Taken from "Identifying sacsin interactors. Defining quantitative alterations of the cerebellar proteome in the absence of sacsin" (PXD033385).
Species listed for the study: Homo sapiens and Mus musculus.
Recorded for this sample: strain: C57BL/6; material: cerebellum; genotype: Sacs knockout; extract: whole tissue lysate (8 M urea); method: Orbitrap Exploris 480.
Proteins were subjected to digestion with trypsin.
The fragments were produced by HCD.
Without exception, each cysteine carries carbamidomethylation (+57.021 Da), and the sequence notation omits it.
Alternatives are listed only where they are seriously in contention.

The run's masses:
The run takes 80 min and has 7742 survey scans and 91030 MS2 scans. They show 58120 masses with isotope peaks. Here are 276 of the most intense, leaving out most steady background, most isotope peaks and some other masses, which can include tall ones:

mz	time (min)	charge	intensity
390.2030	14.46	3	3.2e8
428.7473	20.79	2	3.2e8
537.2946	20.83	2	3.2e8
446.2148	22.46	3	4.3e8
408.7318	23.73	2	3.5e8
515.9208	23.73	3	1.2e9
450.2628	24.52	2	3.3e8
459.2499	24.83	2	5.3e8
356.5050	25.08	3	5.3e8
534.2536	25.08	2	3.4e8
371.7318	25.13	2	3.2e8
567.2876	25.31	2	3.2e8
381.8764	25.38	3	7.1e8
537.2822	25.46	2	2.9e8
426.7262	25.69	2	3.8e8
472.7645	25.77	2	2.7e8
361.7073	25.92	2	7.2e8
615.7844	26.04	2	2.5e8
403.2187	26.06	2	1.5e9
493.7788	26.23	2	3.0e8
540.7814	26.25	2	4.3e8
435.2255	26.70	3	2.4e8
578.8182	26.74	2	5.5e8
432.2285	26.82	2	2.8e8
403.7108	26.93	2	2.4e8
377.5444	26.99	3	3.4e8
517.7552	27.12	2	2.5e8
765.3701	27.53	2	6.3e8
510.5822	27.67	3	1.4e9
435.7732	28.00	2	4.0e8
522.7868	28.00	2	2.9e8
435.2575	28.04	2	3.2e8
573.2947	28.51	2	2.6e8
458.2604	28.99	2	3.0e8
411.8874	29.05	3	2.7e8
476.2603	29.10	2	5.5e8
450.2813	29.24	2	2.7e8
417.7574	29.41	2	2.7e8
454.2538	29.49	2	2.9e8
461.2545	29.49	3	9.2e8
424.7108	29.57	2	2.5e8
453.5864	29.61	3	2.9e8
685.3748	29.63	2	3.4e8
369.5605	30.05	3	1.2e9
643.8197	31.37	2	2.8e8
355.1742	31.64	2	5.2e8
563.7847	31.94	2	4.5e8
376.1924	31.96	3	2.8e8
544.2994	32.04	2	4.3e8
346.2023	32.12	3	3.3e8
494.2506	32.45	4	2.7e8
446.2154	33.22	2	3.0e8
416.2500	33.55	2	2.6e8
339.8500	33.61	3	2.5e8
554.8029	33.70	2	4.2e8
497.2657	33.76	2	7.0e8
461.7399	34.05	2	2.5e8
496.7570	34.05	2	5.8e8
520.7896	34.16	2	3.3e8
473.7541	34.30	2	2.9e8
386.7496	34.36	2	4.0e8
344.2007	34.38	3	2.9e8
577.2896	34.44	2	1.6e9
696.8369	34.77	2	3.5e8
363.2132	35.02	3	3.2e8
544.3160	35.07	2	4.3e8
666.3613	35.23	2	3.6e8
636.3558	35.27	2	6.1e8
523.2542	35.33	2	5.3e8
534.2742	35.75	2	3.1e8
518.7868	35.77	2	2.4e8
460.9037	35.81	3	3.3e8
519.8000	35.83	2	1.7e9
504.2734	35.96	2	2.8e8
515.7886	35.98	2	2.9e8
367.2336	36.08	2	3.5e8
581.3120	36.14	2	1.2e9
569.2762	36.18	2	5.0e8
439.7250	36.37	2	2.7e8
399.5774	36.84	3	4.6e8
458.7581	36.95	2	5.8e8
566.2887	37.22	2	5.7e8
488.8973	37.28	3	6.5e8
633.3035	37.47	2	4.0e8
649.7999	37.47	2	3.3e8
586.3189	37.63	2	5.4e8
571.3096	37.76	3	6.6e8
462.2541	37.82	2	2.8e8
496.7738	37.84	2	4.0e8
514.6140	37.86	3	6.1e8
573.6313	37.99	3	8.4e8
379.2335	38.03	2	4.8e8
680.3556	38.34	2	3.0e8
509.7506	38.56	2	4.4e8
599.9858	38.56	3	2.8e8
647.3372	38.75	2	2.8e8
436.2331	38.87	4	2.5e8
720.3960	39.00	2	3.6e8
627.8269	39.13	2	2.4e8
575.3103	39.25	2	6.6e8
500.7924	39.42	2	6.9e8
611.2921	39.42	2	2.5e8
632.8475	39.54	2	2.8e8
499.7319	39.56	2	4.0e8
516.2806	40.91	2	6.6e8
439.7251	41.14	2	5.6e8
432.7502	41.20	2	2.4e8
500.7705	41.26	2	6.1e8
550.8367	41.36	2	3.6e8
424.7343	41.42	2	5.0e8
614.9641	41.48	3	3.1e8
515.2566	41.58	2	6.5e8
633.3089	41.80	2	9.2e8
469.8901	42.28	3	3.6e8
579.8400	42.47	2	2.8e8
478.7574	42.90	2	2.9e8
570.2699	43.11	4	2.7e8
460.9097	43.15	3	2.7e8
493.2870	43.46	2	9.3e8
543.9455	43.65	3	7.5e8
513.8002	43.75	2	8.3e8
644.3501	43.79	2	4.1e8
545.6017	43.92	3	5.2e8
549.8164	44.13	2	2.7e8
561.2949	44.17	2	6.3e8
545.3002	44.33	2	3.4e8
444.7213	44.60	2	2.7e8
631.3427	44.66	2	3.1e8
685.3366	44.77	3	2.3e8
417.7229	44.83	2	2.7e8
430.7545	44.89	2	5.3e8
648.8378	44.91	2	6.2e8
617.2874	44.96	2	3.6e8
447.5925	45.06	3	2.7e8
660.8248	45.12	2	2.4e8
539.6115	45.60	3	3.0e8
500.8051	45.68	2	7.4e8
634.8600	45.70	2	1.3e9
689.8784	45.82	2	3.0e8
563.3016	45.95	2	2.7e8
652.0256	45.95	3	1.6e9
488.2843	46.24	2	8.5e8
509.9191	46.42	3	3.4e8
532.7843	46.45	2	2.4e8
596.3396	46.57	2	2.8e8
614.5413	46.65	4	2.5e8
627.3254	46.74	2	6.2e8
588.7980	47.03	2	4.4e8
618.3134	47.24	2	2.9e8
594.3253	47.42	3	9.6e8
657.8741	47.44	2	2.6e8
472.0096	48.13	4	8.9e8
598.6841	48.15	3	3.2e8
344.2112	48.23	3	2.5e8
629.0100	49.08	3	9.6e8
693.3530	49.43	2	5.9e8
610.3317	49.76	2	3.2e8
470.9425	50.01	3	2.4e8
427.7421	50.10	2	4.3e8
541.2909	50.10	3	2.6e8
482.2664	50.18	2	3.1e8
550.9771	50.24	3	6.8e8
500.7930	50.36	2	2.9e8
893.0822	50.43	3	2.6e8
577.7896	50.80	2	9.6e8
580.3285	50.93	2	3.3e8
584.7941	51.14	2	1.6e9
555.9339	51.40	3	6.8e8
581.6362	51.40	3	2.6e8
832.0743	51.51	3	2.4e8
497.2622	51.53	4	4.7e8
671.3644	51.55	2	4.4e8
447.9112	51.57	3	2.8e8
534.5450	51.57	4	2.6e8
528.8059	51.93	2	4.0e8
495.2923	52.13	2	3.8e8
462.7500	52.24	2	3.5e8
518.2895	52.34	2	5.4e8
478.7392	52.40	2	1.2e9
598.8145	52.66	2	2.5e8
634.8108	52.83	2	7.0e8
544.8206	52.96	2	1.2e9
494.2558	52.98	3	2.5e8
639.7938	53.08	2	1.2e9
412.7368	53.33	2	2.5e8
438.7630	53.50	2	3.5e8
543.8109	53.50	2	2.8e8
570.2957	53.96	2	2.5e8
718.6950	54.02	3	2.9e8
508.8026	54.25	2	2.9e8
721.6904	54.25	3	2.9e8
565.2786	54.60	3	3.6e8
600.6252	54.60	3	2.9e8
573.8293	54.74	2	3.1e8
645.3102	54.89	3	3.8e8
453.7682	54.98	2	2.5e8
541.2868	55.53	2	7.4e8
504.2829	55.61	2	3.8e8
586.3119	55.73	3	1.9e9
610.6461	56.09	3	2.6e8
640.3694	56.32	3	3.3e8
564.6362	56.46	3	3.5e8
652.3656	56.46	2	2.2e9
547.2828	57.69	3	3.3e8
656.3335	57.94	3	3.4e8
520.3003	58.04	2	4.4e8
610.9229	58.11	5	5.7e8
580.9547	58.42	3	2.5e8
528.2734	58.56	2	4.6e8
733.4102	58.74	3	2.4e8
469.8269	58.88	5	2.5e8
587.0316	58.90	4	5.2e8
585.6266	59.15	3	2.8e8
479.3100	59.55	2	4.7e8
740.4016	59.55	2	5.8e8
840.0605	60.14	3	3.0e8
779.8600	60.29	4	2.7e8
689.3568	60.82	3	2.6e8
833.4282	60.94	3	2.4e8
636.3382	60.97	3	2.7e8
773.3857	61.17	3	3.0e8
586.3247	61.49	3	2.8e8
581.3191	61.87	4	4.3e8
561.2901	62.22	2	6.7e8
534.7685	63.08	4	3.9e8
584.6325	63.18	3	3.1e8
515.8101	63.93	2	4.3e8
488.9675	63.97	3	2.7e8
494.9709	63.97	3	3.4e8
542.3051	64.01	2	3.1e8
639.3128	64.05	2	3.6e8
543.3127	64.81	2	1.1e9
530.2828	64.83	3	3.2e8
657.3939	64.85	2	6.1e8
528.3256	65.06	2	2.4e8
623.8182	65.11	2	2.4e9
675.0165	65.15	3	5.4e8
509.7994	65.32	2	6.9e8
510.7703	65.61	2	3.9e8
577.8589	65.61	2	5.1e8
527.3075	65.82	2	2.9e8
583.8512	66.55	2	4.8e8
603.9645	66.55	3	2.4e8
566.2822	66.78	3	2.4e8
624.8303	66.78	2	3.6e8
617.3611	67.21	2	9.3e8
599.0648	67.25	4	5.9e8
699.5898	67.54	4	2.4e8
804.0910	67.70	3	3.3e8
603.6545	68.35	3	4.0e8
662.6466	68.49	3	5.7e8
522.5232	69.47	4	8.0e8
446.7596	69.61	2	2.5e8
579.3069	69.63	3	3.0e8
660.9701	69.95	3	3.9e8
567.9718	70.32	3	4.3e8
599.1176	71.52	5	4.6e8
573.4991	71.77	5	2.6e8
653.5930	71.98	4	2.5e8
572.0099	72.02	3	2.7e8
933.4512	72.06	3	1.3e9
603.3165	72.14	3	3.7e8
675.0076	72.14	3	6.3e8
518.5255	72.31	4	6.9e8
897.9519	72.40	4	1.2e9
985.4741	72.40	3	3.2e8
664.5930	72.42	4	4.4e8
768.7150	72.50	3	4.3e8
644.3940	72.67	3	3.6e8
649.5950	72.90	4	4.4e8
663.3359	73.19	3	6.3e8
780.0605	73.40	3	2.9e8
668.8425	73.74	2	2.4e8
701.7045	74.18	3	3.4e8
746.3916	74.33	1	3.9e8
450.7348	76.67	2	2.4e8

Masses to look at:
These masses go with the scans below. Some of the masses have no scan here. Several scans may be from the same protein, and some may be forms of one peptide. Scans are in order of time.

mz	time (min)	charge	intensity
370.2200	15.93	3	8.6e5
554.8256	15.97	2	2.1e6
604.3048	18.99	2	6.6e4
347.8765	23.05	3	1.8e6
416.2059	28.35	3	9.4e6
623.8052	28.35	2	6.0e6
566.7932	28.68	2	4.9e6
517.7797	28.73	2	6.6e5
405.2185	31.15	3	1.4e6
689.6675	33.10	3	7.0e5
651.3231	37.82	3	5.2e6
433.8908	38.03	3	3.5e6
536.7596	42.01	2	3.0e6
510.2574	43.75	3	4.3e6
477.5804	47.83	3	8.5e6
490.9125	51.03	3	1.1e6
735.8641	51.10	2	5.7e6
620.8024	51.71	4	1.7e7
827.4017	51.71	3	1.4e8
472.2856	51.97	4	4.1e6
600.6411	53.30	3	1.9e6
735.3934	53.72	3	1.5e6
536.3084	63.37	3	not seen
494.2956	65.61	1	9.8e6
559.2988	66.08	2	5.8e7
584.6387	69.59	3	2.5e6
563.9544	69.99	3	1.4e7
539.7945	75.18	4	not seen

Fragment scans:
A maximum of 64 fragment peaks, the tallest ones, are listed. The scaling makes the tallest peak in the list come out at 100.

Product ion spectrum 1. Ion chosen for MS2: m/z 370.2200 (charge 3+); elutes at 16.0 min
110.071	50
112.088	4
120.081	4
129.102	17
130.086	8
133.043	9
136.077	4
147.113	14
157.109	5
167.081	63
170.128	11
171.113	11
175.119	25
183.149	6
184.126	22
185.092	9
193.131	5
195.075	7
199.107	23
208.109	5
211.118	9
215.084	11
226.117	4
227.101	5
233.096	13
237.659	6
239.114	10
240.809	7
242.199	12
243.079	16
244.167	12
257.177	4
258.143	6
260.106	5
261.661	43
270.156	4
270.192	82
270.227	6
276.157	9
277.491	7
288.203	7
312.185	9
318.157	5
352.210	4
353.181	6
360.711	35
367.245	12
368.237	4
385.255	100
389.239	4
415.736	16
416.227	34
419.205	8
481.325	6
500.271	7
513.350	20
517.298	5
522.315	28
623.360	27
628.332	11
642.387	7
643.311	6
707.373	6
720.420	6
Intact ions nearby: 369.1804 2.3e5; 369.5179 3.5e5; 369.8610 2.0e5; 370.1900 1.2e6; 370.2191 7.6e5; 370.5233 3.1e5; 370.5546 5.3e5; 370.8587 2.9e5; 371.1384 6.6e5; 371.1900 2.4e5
Ions assigned:
270.192,b2
360.711,b6^2
175.119,b3-18^2
184.126,b3^2
129.102,y1-18
147.113,y1
242.199,a2
367.245,b3
628.332,y5-17
276.157,y2
130.086,y1-17
500.271,y4-17
720.420,b6
258.143,y2-18
517.298,y4
112.088,imm R-17
389.239,y3
Candidates:
1. RLPPQQIEK (99%)

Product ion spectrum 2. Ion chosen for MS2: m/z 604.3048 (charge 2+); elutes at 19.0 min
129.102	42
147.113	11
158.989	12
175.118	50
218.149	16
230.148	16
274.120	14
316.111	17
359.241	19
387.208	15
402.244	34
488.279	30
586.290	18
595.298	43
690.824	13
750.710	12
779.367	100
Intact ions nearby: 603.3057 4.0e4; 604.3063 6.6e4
Ions assigned: -
Candidates: no confident match

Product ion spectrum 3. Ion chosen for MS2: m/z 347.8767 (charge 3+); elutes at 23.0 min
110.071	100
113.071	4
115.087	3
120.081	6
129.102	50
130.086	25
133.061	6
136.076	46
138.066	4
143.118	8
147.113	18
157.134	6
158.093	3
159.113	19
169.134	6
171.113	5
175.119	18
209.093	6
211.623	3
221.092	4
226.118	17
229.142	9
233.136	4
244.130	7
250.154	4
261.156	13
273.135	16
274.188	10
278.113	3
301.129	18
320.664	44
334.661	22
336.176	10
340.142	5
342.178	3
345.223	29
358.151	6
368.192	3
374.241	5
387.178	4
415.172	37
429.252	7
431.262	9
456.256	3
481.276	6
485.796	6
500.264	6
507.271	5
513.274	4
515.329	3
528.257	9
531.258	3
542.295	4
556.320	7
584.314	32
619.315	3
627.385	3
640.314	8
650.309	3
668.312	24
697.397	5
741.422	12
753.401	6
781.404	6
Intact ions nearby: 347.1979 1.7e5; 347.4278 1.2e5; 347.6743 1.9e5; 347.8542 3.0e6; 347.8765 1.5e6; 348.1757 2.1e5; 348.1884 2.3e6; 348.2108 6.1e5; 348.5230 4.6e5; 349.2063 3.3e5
Ions assigned:
584.314,b6
345.223,y3
175.119,y1
274.188,y2
556.320,a6
429.252,y8^2
485.796,y9^2
157.134,a2
697.397,b7
456.256,b4
158.093,y1-17
515.329,y5
Candidates:
1. AIRDAGLAVR (85%)
2. ALRDAGLAVR (15%)
Mass alone cannot separate the I and L versions.

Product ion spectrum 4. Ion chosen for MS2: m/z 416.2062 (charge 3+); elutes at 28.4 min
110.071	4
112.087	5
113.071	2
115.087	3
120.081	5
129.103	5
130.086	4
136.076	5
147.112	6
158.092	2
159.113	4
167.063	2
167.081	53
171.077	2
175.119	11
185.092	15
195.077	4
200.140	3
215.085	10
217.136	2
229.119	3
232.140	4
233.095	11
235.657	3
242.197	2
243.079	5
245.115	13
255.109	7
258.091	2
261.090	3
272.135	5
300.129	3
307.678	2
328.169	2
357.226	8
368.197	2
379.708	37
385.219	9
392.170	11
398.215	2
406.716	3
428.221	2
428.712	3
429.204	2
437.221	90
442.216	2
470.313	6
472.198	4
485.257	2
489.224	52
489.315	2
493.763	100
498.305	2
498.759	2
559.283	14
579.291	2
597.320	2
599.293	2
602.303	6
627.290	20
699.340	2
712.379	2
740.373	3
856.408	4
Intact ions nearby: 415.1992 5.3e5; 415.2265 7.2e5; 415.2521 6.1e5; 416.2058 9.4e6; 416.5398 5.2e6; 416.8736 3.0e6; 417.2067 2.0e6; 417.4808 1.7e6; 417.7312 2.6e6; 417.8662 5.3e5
Ions assigned:
493.763,y8^2
437.221,y7^2
489.224,y4
379.708,y6^2
627.290,b5-18
559.283,y9^2
245.115,y4^2
233.095,a2
175.119,y1
392.170,y3
385.219,internal-IDR
602.303,y5
272.135,internal-DR
112.087,imm R-17
243.079,b2-18
856.408,y7-17
472.198,y4-17
232.140,y2
740.373,b6-18
261.090,b2
229.119,internal-ID
428.712,y7-17^2
158.092,y1-17
258.091,internal-PC
428.221,b7^2
498.305,internal-IDRI
Candidates:
1. EMIDRIPCGR (99%)

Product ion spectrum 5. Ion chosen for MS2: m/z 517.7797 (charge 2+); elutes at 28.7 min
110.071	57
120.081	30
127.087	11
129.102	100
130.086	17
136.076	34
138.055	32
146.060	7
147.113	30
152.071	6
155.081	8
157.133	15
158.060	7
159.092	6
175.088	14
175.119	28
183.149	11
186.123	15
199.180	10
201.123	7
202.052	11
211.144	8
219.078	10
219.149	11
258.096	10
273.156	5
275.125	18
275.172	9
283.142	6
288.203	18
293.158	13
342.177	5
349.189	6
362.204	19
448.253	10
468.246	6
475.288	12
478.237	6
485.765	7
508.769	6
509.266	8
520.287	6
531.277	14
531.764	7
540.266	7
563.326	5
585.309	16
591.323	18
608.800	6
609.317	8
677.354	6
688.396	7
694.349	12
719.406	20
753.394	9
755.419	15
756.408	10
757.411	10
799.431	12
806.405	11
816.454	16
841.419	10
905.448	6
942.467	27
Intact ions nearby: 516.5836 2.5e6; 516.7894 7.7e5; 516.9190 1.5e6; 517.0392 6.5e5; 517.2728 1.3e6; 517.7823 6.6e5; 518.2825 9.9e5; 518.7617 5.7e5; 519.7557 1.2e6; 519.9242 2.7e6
Ions assigned:
129.102,y1-18
147.113,y1
719.406,y6
591.323,y5
130.086,y1-17
757.411,b7
509.266,prec-17^2
508.769,prec-18^2
478.237,y4
349.189,y3
Candidates:
1. DSLKLEAMK (90%)

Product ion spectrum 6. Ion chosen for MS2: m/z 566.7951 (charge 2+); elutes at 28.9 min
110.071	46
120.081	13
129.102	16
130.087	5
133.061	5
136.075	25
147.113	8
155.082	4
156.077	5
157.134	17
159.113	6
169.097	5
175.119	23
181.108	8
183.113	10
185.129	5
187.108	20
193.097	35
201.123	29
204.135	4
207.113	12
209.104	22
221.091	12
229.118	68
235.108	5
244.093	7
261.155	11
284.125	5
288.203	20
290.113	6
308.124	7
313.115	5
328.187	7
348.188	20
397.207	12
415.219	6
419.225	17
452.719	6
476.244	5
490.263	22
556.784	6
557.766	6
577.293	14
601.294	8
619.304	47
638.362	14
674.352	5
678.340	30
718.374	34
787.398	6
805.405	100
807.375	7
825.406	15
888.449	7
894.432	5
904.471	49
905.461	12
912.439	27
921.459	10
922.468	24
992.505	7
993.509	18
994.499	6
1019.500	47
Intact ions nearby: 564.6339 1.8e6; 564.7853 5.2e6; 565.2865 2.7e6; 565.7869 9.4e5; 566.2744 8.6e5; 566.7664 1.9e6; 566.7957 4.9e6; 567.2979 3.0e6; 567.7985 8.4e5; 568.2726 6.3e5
Ions assigned:
805.405,y9
229.118,b2
904.471,y10
619.304,y7
1019.500,y11
718.374,y8
201.123,a2
490.263,y6
187.108,y2-17
348.188,y4
419.225,y5
129.102,y1-18
397.207,b4-18
261.155,y3
601.294,y7-18
147.113,y1
328.187,b3
787.398,y9-18
415.219,b4
130.087,y1-17
204.135,y2
Candidates:
1. IDVSVEAASGGK (99%)
Probably mixed in: GYSFTTTAER [z=2] - y1 175.119, b2 221.091, b3 308.124, y4 476.244, y5 577.293, y6 678.340, y7 825.406, y8 912.439

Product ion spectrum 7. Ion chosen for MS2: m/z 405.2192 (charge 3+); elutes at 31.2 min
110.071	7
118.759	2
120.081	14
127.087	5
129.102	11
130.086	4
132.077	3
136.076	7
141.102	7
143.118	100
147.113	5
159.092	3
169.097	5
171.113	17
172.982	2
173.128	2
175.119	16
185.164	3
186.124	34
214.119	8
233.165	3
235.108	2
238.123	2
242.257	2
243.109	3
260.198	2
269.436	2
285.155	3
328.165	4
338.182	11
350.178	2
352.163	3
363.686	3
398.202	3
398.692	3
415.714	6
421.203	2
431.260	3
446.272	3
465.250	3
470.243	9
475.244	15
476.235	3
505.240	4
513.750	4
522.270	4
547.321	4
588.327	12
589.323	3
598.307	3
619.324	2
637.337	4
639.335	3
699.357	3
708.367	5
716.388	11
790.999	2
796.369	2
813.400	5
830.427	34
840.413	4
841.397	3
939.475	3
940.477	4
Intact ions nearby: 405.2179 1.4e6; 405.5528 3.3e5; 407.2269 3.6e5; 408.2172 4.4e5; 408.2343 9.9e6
Ions assigned:
143.118,a2
186.124,internal-NV-28
830.427,y6
171.113,b2
175.119,y1
475.244,y3
588.327,y4
716.388,y5
338.182,y2
214.119,internal-NV
110.071,imm H
136.076,imm Y
415.714,y6^2
813.400,y6-17
522.270,y8^2
513.750,y8-17^2
699.357,y5-17
243.109,internal-NQ
465.250,y7^2
285.155,b3
238.123,y3^2
350.178,y5-17^2
Candidates:
1. GINVNQLHYR (99%)

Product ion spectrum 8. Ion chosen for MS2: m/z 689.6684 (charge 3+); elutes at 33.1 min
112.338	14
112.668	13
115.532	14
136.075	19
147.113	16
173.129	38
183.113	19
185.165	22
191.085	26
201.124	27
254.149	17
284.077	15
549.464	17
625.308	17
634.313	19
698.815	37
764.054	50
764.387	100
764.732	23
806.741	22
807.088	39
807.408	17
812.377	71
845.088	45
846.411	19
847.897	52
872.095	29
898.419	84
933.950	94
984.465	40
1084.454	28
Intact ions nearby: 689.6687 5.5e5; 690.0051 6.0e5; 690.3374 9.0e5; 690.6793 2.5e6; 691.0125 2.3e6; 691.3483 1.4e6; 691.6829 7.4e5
Ions assigned:
933.950,y17^2
898.419,y16^2
812.377,y14^2
847.897,y15^2
984.465,y18^2
173.129,a2
698.815,y12^2
1084.454,y9
201.124,b2
136.075,imm Y
183.113,b2-18
254.149,b3-18
Candidates:
1. VTATANLGRVPCGTSDEYR (90%)

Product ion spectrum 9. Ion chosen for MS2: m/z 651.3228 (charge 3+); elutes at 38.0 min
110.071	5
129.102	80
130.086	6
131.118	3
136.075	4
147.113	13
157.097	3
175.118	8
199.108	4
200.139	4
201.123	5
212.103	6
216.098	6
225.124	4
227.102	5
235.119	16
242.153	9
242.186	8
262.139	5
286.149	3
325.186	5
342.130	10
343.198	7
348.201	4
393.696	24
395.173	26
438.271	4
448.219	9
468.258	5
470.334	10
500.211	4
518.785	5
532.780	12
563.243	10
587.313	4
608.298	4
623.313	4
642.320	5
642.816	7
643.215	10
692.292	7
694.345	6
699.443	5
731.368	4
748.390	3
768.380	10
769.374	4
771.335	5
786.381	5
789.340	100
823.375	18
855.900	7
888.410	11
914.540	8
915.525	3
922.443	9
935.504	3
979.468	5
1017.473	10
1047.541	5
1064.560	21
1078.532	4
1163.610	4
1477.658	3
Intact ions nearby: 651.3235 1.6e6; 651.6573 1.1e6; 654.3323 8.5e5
Ions assigned:
789.340,y6
129.102,y1-18
395.173,y6^2
1064.560,b9
235.119,internal-PH
147.113,y1
532.780,b9^2
888.410,y7
342.130,internal-PED
563.243,y4
448.219,y3
242.186,b2
692.292,y5
855.900,y14^2
130.086,y1-17
216.098,y3-17^2
227.102,internal-PE
468.258,b8^2
110.071,imm H
771.335,y6-18
262.139,y2
1047.541,b9-17
348.201,internal-PHL
1163.610,b10
199.108,internal-PE-28
935.504,b8
Candidates:
1. IKPHLMSQEVPEDWDK (99%)

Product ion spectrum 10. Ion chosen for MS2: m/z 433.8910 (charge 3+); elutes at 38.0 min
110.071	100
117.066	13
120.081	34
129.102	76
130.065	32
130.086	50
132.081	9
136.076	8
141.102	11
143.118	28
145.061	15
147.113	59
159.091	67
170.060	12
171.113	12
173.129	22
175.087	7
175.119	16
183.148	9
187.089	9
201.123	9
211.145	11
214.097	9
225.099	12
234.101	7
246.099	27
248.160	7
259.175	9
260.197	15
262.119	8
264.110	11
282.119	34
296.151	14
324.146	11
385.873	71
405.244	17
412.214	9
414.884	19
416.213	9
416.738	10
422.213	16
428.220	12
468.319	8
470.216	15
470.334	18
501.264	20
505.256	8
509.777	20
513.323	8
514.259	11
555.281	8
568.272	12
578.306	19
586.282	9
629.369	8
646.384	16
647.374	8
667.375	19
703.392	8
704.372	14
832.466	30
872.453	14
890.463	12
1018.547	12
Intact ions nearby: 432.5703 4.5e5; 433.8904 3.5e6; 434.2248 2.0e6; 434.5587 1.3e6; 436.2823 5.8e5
Ions assigned:
110.071,imm H
129.102,y1-18
385.873,y8^3
159.091,imm W
147.113,y1
130.086,y1-17
282.119,b3
832.466,y6
509.777,y7^2
501.264,y7-17^2
414.884,y9^3
578.306,y8^2
646.384,y5
145.061,b2
470.216,b7^2
296.151,internal-HW-28
117.066,a2
428.220,prec-17^3
1018.547,y7
568.272,b9-18^2
225.099,internal-SH
324.146,internal-HW
264.110,b3-18
416.738,y6^2
259.175,y4^2
248.160,y2
Candidates:
1. GSHWWERLTK (99%)

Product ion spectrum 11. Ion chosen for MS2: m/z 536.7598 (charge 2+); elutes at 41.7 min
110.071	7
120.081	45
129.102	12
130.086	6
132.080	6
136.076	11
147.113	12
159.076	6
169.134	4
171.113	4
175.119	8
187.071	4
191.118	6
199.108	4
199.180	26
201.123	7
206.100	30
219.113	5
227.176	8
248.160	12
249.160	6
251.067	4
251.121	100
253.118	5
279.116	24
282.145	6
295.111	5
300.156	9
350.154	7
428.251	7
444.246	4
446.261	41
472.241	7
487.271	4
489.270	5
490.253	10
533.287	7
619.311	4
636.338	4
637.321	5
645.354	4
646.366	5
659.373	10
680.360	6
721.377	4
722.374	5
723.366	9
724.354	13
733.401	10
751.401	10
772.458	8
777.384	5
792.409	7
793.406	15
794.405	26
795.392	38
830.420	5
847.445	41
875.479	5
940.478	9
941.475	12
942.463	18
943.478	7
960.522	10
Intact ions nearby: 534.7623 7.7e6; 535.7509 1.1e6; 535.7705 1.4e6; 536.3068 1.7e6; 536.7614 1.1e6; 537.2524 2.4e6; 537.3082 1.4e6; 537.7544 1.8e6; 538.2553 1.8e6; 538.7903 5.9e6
Ions assigned:
251.121,a2
120.081,imm F
794.405,y7
279.116,b2
147.113,y1
941.475,y8
129.102,y1-18
723.366,y6
472.241,y4-17
350.154,b3
130.086,y1-17
777.384,y7-17
489.270,y4
619.311,y5-17
636.338,y5
Candidates:
1. MFASFIDNK (99%)

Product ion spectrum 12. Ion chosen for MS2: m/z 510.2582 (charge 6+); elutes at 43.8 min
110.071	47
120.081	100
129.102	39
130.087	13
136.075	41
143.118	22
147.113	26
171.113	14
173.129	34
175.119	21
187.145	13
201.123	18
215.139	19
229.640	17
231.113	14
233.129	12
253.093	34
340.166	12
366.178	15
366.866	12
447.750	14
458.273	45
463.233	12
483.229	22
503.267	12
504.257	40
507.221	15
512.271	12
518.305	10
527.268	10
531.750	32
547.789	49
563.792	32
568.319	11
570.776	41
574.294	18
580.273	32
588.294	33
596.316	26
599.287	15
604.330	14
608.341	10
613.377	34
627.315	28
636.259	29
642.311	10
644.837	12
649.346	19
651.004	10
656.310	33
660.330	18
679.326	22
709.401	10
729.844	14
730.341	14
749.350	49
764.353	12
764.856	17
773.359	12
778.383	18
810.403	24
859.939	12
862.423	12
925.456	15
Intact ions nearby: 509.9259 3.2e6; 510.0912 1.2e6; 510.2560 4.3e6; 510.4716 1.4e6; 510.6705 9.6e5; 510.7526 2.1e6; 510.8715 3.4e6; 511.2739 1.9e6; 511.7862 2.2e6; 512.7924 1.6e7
Ions assigned:
120.081,imm F
547.789,y10^2
110.071,imm H
129.102,y1-18
613.377,y5
656.310,b11^2
147.113,y1
764.856,b13-18^2 M+1
599.287,b10^2
730.341,b12^2 M+1
729.844,b12^2
604.330,y11^2
447.750,y8^2
130.087,y1-17
512.271,y9^2
773.359,b13^2
503.267,y9-18^2
764.353,b13-18^2
Candidates:
1. FRTPSELHNDNFSLSTIAEGSHPNVRK isolated at M+3 (90%)

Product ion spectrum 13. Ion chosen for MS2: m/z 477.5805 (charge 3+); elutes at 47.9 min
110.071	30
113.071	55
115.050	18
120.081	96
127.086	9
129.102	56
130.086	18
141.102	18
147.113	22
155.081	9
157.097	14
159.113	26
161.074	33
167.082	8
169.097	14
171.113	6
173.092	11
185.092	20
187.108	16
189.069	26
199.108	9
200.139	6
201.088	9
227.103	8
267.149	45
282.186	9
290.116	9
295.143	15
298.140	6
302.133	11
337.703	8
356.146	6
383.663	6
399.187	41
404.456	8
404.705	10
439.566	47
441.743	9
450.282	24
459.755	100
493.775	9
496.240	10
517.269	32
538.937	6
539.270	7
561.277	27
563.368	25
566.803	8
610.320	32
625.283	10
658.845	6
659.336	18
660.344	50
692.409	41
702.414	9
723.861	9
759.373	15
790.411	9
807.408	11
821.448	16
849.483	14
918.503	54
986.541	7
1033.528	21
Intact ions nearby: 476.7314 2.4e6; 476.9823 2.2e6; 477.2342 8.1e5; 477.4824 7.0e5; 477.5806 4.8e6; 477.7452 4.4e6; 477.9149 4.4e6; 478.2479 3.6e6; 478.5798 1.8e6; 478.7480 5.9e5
Ions assigned:
459.755,y7^2
120.081,imm F
129.102,y1-18
918.503,y7
439.566,y11^3
399.187,internal-PSVD
692.409,y5
610.320,y10^2
517.269,y8^2
563.368,y4
450.282,y3
147.113,y1
1033.528,y8
115.050,b2
130.086,y1-17
821.448,y6
302.133,internal-SVD
496.240,internal-PSVDP
625.283,internal-PSVDPE
282.186,y4^2
566.803,y9^2
337.703,y5-18^2
658.845,y11^2
356.146,internal-PEE
Candidates:
1. GGPSVDPEELFRK (99%)

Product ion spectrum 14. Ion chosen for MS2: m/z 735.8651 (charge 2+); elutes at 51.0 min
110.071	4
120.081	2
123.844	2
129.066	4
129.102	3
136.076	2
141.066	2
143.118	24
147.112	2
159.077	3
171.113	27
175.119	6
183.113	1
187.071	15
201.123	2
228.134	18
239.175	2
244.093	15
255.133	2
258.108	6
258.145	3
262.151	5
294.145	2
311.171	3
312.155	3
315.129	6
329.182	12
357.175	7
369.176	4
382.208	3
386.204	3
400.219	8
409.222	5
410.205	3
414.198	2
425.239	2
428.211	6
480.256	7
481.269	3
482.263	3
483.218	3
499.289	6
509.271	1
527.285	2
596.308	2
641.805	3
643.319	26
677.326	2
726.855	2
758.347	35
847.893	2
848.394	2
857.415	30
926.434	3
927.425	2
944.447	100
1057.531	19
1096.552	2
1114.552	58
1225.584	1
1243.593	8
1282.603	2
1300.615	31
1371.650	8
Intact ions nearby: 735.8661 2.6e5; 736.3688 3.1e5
Ions assigned:
944.447,y8
1114.552,y10
758.347,y6
1300.615,y12
857.415,y7
171.113,b2
643.319,y5
143.118,a2
1057.531,y9
228.134,b3
244.093,internal-GEG
187.071,internal-GE
329.182,a4
1371.650,y13
1243.593,y11
480.256,y4
357.175,b4
258.108,internal-AGE
315.129,internal-AGEG
175.119,y1
499.289,a6
262.151,y2
409.222,y3
129.066,internal-AG
641.805,y12-18^2
926.434,y8-18
386.204,a5
258.145,internal-GLS
159.077,internal-GE-28
414.198,b5
1282.603,y12-18
120.081,imm F
726.855,prec-18^2
1096.552,y10-18
677.326,y13-18^2
527.285,b6
596.308,b7-18
927.425,y8-17
136.076,imm Y
201.123,internal-LS
1225.584,y11-18
183.113,internal-LS-18
509.271,b6-18
Candidates:
1. VAGEGLSVDYAFSR (99%)

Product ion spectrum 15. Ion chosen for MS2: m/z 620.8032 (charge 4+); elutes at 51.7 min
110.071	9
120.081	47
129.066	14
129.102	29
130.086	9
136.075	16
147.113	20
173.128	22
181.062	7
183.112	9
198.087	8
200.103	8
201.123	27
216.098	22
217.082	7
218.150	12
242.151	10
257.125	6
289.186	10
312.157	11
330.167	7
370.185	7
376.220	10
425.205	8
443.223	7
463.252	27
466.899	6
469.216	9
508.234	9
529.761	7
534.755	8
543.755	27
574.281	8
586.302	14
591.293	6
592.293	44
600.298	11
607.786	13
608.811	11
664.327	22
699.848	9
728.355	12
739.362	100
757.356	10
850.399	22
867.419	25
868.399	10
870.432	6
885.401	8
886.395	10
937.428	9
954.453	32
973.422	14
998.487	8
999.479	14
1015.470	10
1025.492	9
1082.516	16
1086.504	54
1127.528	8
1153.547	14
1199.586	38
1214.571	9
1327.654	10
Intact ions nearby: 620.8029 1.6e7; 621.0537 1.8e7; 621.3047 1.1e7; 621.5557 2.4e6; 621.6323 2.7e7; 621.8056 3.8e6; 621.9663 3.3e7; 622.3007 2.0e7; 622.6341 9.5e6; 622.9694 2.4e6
Ions assigned:
739.362,y7
1086.504,b10
120.081,imm F
592.293,y6
1199.586,b11
954.453,y9
129.102,y1-18
543.755,b10^2
463.252,y5
201.123,b2
867.419,y8
664.327,b12^2
173.128,a2
850.399,y8-17
216.098,internal-SQ
147.113,y1
1082.516,y11
129.066,internal-AG
1153.547,y12
728.355,b14^2
218.150,y2
600.298,b11^2
312.157,b3-18
1015.470,b9
1327.654,b12
289.186,y3
376.220,y4
242.151,internal-LQ
699.848,b13^2
183.112,b2-18
130.086,y1-17
508.234,b9^2
1025.492,y10
469.216,y9-17^2
937.428,y9-17
425.205,y8-18^2
198.087,internal-SQ-18
200.103,internal-QA
574.281,y6-18
534.755,b10-18^2
370.185,y7^2
330.167,b3
217.082,internal-SE
591.293,b11-18^2
257.125,internal-QAG
Candidates:
1. LSELDDRADALQAGASQFESSAAK (99%)

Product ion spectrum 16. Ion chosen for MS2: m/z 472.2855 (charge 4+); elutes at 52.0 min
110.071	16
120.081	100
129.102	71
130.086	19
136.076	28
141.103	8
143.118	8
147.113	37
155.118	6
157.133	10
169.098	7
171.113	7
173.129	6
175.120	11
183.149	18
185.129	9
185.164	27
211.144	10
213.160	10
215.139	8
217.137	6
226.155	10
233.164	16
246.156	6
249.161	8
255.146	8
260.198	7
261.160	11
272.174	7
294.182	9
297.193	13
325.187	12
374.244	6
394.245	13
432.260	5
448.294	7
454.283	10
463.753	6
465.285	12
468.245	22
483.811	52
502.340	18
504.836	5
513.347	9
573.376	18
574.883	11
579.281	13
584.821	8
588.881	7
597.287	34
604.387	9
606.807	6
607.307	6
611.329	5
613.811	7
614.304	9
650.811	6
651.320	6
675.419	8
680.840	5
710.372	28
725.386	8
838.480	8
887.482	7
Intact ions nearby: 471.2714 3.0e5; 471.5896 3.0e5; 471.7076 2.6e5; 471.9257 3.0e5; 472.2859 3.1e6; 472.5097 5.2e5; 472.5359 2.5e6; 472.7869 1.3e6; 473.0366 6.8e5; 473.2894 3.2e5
Ions assigned:
120.081,imm F
129.102,y1-18
483.811,b9^2
147.113,y1
597.287,y5
710.372,y6
468.245,y4
130.086,y1-17
183.149,internal-PI-28
573.376,b5
502.340,b4
233.164,internal-LF-28
579.281,y5-18
394.245,internal-APKP
297.193,internal-APK
261.160,internal-LF
226.155,internal-PK
157.133,internal-LA-28
211.144,internal-PI
185.129,internal-LA
294.182,y2
141.103,internal-AP-28
588.881,b11^2
169.098,internal-AP
448.294,b8^2
374.244,internal-LFL
Candidates:
1. KLFLAPKPAPILESSFK (99%)

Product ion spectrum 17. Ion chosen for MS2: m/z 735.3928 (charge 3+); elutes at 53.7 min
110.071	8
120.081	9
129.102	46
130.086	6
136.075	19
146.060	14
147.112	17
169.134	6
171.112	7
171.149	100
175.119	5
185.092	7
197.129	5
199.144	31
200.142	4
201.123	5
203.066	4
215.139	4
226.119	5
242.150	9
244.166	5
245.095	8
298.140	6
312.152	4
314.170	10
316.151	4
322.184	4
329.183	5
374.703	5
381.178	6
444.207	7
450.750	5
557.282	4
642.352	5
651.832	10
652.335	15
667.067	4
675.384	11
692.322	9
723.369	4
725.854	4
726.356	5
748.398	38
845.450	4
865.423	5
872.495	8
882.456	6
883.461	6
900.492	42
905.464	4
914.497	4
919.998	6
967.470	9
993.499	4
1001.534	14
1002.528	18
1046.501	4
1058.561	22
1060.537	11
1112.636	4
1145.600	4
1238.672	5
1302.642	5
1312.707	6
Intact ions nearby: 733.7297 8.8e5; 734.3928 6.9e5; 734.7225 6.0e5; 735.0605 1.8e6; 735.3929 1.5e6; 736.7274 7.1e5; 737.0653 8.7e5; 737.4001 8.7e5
Ions assigned:
900.492,b7
748.398,y6
1058.561,y10
136.075,imm Y
652.335,y12^2 M+1
1001.534,y9
675.384,b5
651.832,y12^2
120.081,imm F
872.495,a7
883.461,b7-17
374.703,y6^2
175.119,y1
1302.642,y12
226.119,y3^2
450.750,b7^2
322.184,y2
Candidates:
1. LLREYPQPM[Oxidation]GPGVPSLEFR isolated at M+2 (70%)
2. LLREYPQP[Oxidation]MGPGVPSLEFR isolated at M+2 (10%)
Positional isomers that this scan does not fully resolve.

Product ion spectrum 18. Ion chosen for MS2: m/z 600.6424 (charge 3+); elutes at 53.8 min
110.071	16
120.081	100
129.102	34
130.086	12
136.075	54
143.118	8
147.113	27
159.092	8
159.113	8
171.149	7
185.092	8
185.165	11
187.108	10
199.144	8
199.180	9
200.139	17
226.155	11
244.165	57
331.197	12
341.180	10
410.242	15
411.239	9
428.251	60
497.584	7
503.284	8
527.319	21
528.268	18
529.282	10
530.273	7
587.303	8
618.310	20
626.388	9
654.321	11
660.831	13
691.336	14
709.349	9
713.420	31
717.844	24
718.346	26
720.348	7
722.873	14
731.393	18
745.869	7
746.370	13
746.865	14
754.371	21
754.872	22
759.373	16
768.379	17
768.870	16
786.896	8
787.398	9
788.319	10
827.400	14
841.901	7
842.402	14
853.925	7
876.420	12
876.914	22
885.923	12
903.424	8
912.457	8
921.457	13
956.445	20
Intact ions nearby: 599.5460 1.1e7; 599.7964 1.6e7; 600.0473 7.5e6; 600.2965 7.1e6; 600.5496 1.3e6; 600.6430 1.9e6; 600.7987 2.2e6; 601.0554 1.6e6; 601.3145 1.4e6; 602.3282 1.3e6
Ions assigned:
129.102,y1-18
147.113,y1
956.445,b8
618.310,y5
731.393,y6
200.139,a2
827.400,b7
722.873,y12^2
130.086,y1-17
787.398,y13^2 M+1
786.896,y13^2
503.284,y4
Candidates:
1. NLQRAEDELLDLQDK (90%)

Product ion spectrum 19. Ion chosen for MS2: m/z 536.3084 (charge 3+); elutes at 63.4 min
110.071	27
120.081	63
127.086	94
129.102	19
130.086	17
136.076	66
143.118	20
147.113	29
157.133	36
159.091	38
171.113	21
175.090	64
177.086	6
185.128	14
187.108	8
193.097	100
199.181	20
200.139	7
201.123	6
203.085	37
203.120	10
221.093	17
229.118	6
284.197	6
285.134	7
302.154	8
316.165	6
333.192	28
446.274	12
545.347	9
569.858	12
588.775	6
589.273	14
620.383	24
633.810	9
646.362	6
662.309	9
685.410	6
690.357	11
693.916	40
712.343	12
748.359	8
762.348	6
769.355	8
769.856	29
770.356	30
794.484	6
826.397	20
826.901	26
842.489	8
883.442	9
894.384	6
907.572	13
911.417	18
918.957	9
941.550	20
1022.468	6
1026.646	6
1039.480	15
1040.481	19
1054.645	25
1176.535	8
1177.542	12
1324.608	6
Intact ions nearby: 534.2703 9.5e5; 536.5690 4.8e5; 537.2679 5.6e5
Ions assigned:
193.097,a2
136.076,imm Y
120.081,imm F
693.916,y11^2
159.091,imm W
147.113,y1
333.192,y2
620.383,y10^2
129.102,y1-18
221.093,b2
130.086,y1-17
569.858,y9^2
446.274,y3
545.347,y4
316.165,y2-17
685.410,y11-17^2
Candidates:
1. GYFTLRQPVVLWK (99%)
Probably mixed in: AMVALIDVFHQYSGREGDK [z=4] - b2 203.085, b3 302.154, y7 748.359, y8 911.417, y9 1039.480, y10 1176.535

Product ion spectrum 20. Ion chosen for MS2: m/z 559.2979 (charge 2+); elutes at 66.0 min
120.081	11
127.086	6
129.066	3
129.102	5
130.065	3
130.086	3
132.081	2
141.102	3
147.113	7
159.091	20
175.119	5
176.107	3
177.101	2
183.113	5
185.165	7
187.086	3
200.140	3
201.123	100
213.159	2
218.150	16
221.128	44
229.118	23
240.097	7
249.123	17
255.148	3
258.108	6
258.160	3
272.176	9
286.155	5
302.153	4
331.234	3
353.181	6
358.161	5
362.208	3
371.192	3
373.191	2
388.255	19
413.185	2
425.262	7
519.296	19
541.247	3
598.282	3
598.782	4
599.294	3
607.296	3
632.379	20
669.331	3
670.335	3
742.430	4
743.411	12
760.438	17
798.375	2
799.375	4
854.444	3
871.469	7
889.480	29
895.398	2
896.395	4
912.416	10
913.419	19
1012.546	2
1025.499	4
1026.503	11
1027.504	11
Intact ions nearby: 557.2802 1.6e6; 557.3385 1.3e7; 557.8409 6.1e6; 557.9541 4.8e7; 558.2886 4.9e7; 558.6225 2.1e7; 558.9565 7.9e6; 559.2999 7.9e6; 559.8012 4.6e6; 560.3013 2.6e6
Ions assigned:
201.123,a2
889.480,y8
229.118,b2
632.379,y6
519.296,y5
388.255,y4
760.438,y7
218.150,y2
743.411,y7-17
147.113,y1
240.097,internal-EQ-18
871.469,y8-18
258.108,internal-EQ
353.181,internal-LEQ-18
129.102,y1-18
358.161,b3
302.153,internal-LMG
331.234,y3
130.086,y1-17
200.140,y2-18
371.192,internal-LEQ
373.191,internal-QLM
Candidates:
1. DLEQLMGIAK (99%)
Probably mixed in: TFLVWINEEDHLR [z=3] - y1 175.119, b2 249.123, b3 362.208, y3 425.262, y5 669.331, y6 798.375, y7 912.416, y8 1025.499

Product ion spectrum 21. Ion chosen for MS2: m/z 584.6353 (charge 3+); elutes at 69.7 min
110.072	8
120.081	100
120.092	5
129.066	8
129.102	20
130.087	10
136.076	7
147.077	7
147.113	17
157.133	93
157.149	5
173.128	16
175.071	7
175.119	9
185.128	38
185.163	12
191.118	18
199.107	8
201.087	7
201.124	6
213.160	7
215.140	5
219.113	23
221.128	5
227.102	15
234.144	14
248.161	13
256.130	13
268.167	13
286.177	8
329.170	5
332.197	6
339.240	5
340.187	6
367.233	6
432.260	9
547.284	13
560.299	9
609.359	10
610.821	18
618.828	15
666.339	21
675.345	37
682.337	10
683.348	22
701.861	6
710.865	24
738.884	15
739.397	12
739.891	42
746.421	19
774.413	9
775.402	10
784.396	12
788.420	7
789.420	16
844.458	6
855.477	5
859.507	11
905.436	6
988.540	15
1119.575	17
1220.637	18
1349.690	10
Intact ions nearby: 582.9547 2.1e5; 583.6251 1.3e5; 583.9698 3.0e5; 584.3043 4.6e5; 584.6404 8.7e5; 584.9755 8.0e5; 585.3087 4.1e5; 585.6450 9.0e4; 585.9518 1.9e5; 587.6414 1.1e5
Ions assigned:
120.081,imm F
157.133,a2
185.128,b2
675.345,y11^2
710.865,y12^2
219.113,internal-FA
666.339,y11-18^2
129.102,y1-18
746.421,y6
191.118,internal-FA-28
610.821,y10^2
1220.637,y10
147.113,y1
1119.575,y9
988.540,y8
248.161,y2
784.396,y13^2
859.507,y7
609.359,y5
1349.690,y11
130.087,y1-17
560.299,y9^2
110.072,imm H
201.087,internal-AE
701.861,y12-18^2
332.197,b3
215.140,internal-LT
Candidates:
1. ALFAETMELHTFLTK (90%)

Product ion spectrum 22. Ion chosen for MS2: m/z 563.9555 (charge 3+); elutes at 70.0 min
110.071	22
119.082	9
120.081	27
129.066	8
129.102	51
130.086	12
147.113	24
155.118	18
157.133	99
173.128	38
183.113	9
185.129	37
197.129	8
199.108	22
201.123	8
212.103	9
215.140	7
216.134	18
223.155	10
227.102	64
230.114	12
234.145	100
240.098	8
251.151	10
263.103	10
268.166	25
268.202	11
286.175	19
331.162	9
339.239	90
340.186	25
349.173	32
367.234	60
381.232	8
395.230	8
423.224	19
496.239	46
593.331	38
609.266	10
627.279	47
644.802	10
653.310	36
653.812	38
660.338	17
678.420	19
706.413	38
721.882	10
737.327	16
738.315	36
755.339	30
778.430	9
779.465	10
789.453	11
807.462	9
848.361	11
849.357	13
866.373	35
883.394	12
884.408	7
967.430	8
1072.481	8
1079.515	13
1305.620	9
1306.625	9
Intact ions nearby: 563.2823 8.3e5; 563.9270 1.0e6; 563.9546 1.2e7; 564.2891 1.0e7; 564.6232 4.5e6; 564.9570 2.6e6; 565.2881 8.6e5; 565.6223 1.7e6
Ions assigned:
234.145,y2
157.133,a2
367.234,b4-18
129.102,y1-18
627.279,y5
496.239,y4
706.413,b7
173.128,internal-TV-28
593.331,b6
653.812,y11^2 M+1
185.129,b2
653.310,y11^2
738.315,y6-17
866.373,y7-17
349.173,y3
755.339,y6
120.081,imm F
268.166,b3-18
147.113,y1
678.420,a7
423.224,internal-PE[Dehydrated]LT
286.175,b3
216.134,y2-18
737.327,y6-18
1079.515,y9-18
130.086,y1-17
230.114,internal-TQ
883.394,y7
789.453,b8-18
779.465,a8
263.103,internal-FD
644.802,y11-17^2
609.266,y5-18
331.162,y3-18
183.113,internal-TV-18
1306.625,y11 M+1
1305.620,y11
807.462,b8
212.103,internal-TQ-18
201.123,internal-TV
197.129,internal-VP
215.140,internal-LT
Candidates:
1. ALTVPE[Dehydrated]LTQQMFDSK (45%)
2. ALTVPELT[Dehydrated]QQMFDSK (40%)
Positional isomers that this scan does not fully resolve.

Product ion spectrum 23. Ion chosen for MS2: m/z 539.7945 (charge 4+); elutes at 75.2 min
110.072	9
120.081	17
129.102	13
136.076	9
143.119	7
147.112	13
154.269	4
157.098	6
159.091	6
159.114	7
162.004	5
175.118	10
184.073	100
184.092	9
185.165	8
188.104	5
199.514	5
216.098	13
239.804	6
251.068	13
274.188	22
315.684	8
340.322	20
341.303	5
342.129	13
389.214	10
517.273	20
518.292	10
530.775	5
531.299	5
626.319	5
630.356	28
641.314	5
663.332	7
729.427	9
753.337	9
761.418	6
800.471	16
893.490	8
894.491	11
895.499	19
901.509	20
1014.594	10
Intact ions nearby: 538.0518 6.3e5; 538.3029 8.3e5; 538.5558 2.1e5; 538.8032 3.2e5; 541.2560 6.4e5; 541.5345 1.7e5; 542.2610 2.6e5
Ions assigned:
630.356,y5
274.188,y2
517.273,y4
901.509,y8
800.471,y7
216.098,b2
342.129,internal-PDE
1014.594,y9
175.118,y1
389.214,y3
729.427,y6
753.337,b7-18
315.684,y5^2
188.104,a2
Candidates:
1. NTTPDELLSAVLTAVLQDVR isolated at M+1 (99%)

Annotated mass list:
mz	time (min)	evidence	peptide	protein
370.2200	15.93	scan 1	RLPPQQIEK	Capzb
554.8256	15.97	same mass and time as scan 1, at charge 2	RLPPQQIEK	Capzb
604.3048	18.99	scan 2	unassigned	-
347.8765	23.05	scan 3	AIRDAGLAVR	Atic
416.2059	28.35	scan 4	EMIDRIPCGR	Decr1
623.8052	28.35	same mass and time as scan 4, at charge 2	EMIDRIPCGR	Decr1
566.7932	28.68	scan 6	IDVSVEAASGGK	Dld
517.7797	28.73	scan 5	DSLKLEAMK	Ap3b2
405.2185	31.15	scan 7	GINVNQLHYR	Ocrl
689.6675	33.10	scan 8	VTATANLGRVPCGTSDEYR	Ap3b2
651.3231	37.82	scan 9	IKPHLMSQEVPEDWDK	P4hb
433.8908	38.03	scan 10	GSHWWERLTK	Hacd3
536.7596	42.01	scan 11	MFASFIDNK	Dennd5a
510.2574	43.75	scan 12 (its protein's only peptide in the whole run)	FRTPSELHNDNFSLSTIAEGSHPNVRK isolated at M+3	Cspg5 (rests on one peptide)
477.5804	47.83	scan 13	GGPSVDPEELFRK	Dnaja3
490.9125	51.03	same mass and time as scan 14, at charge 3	VAGEGLSVDYAFSR	Ap3b2
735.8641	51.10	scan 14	VAGEGLSVDYAFSR	Ap3b2
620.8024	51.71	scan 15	LSELDDRADALQAGASQFESSAAK	Vamp1
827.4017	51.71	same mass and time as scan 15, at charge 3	LSELDDRADALQAGASQFESSAAK	Vamp1
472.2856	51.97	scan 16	KLFLAPKPAPILESSFK	Ap3b2
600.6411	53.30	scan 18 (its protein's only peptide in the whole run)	NLQRAEDELLDLQDK	Luzp1 (rests on one peptide)
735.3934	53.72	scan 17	LLREYPQPM[Oxidation]GPGVPSLEFR isolated at M+2 (uncertain)	Shank2, if the peptide is right
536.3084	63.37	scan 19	GYFTLRQPVVLWK	Gtf3c4
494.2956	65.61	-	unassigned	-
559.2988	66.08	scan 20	DLEQLMGIAK	Slc8a2
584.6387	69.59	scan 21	ALFAETMELHTFLTK	Spire1
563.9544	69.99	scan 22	ALTVPE[Dehydrated]LTQQMFDSK (site uncertain)	Tubb2a (or a close relative)
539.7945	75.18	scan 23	NTTPDELLSAVLTAVLQDVR isolated at M+1	Acaa1a

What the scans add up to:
- Scans 5, 8, 14 and 16: 4 peptides of AP-3 complex subunit beta-2 (Ap3b2, Q9JME5). These scans cover residues 51-59, 601-617, 866-879 and 1015-1033 of its 1082 residues.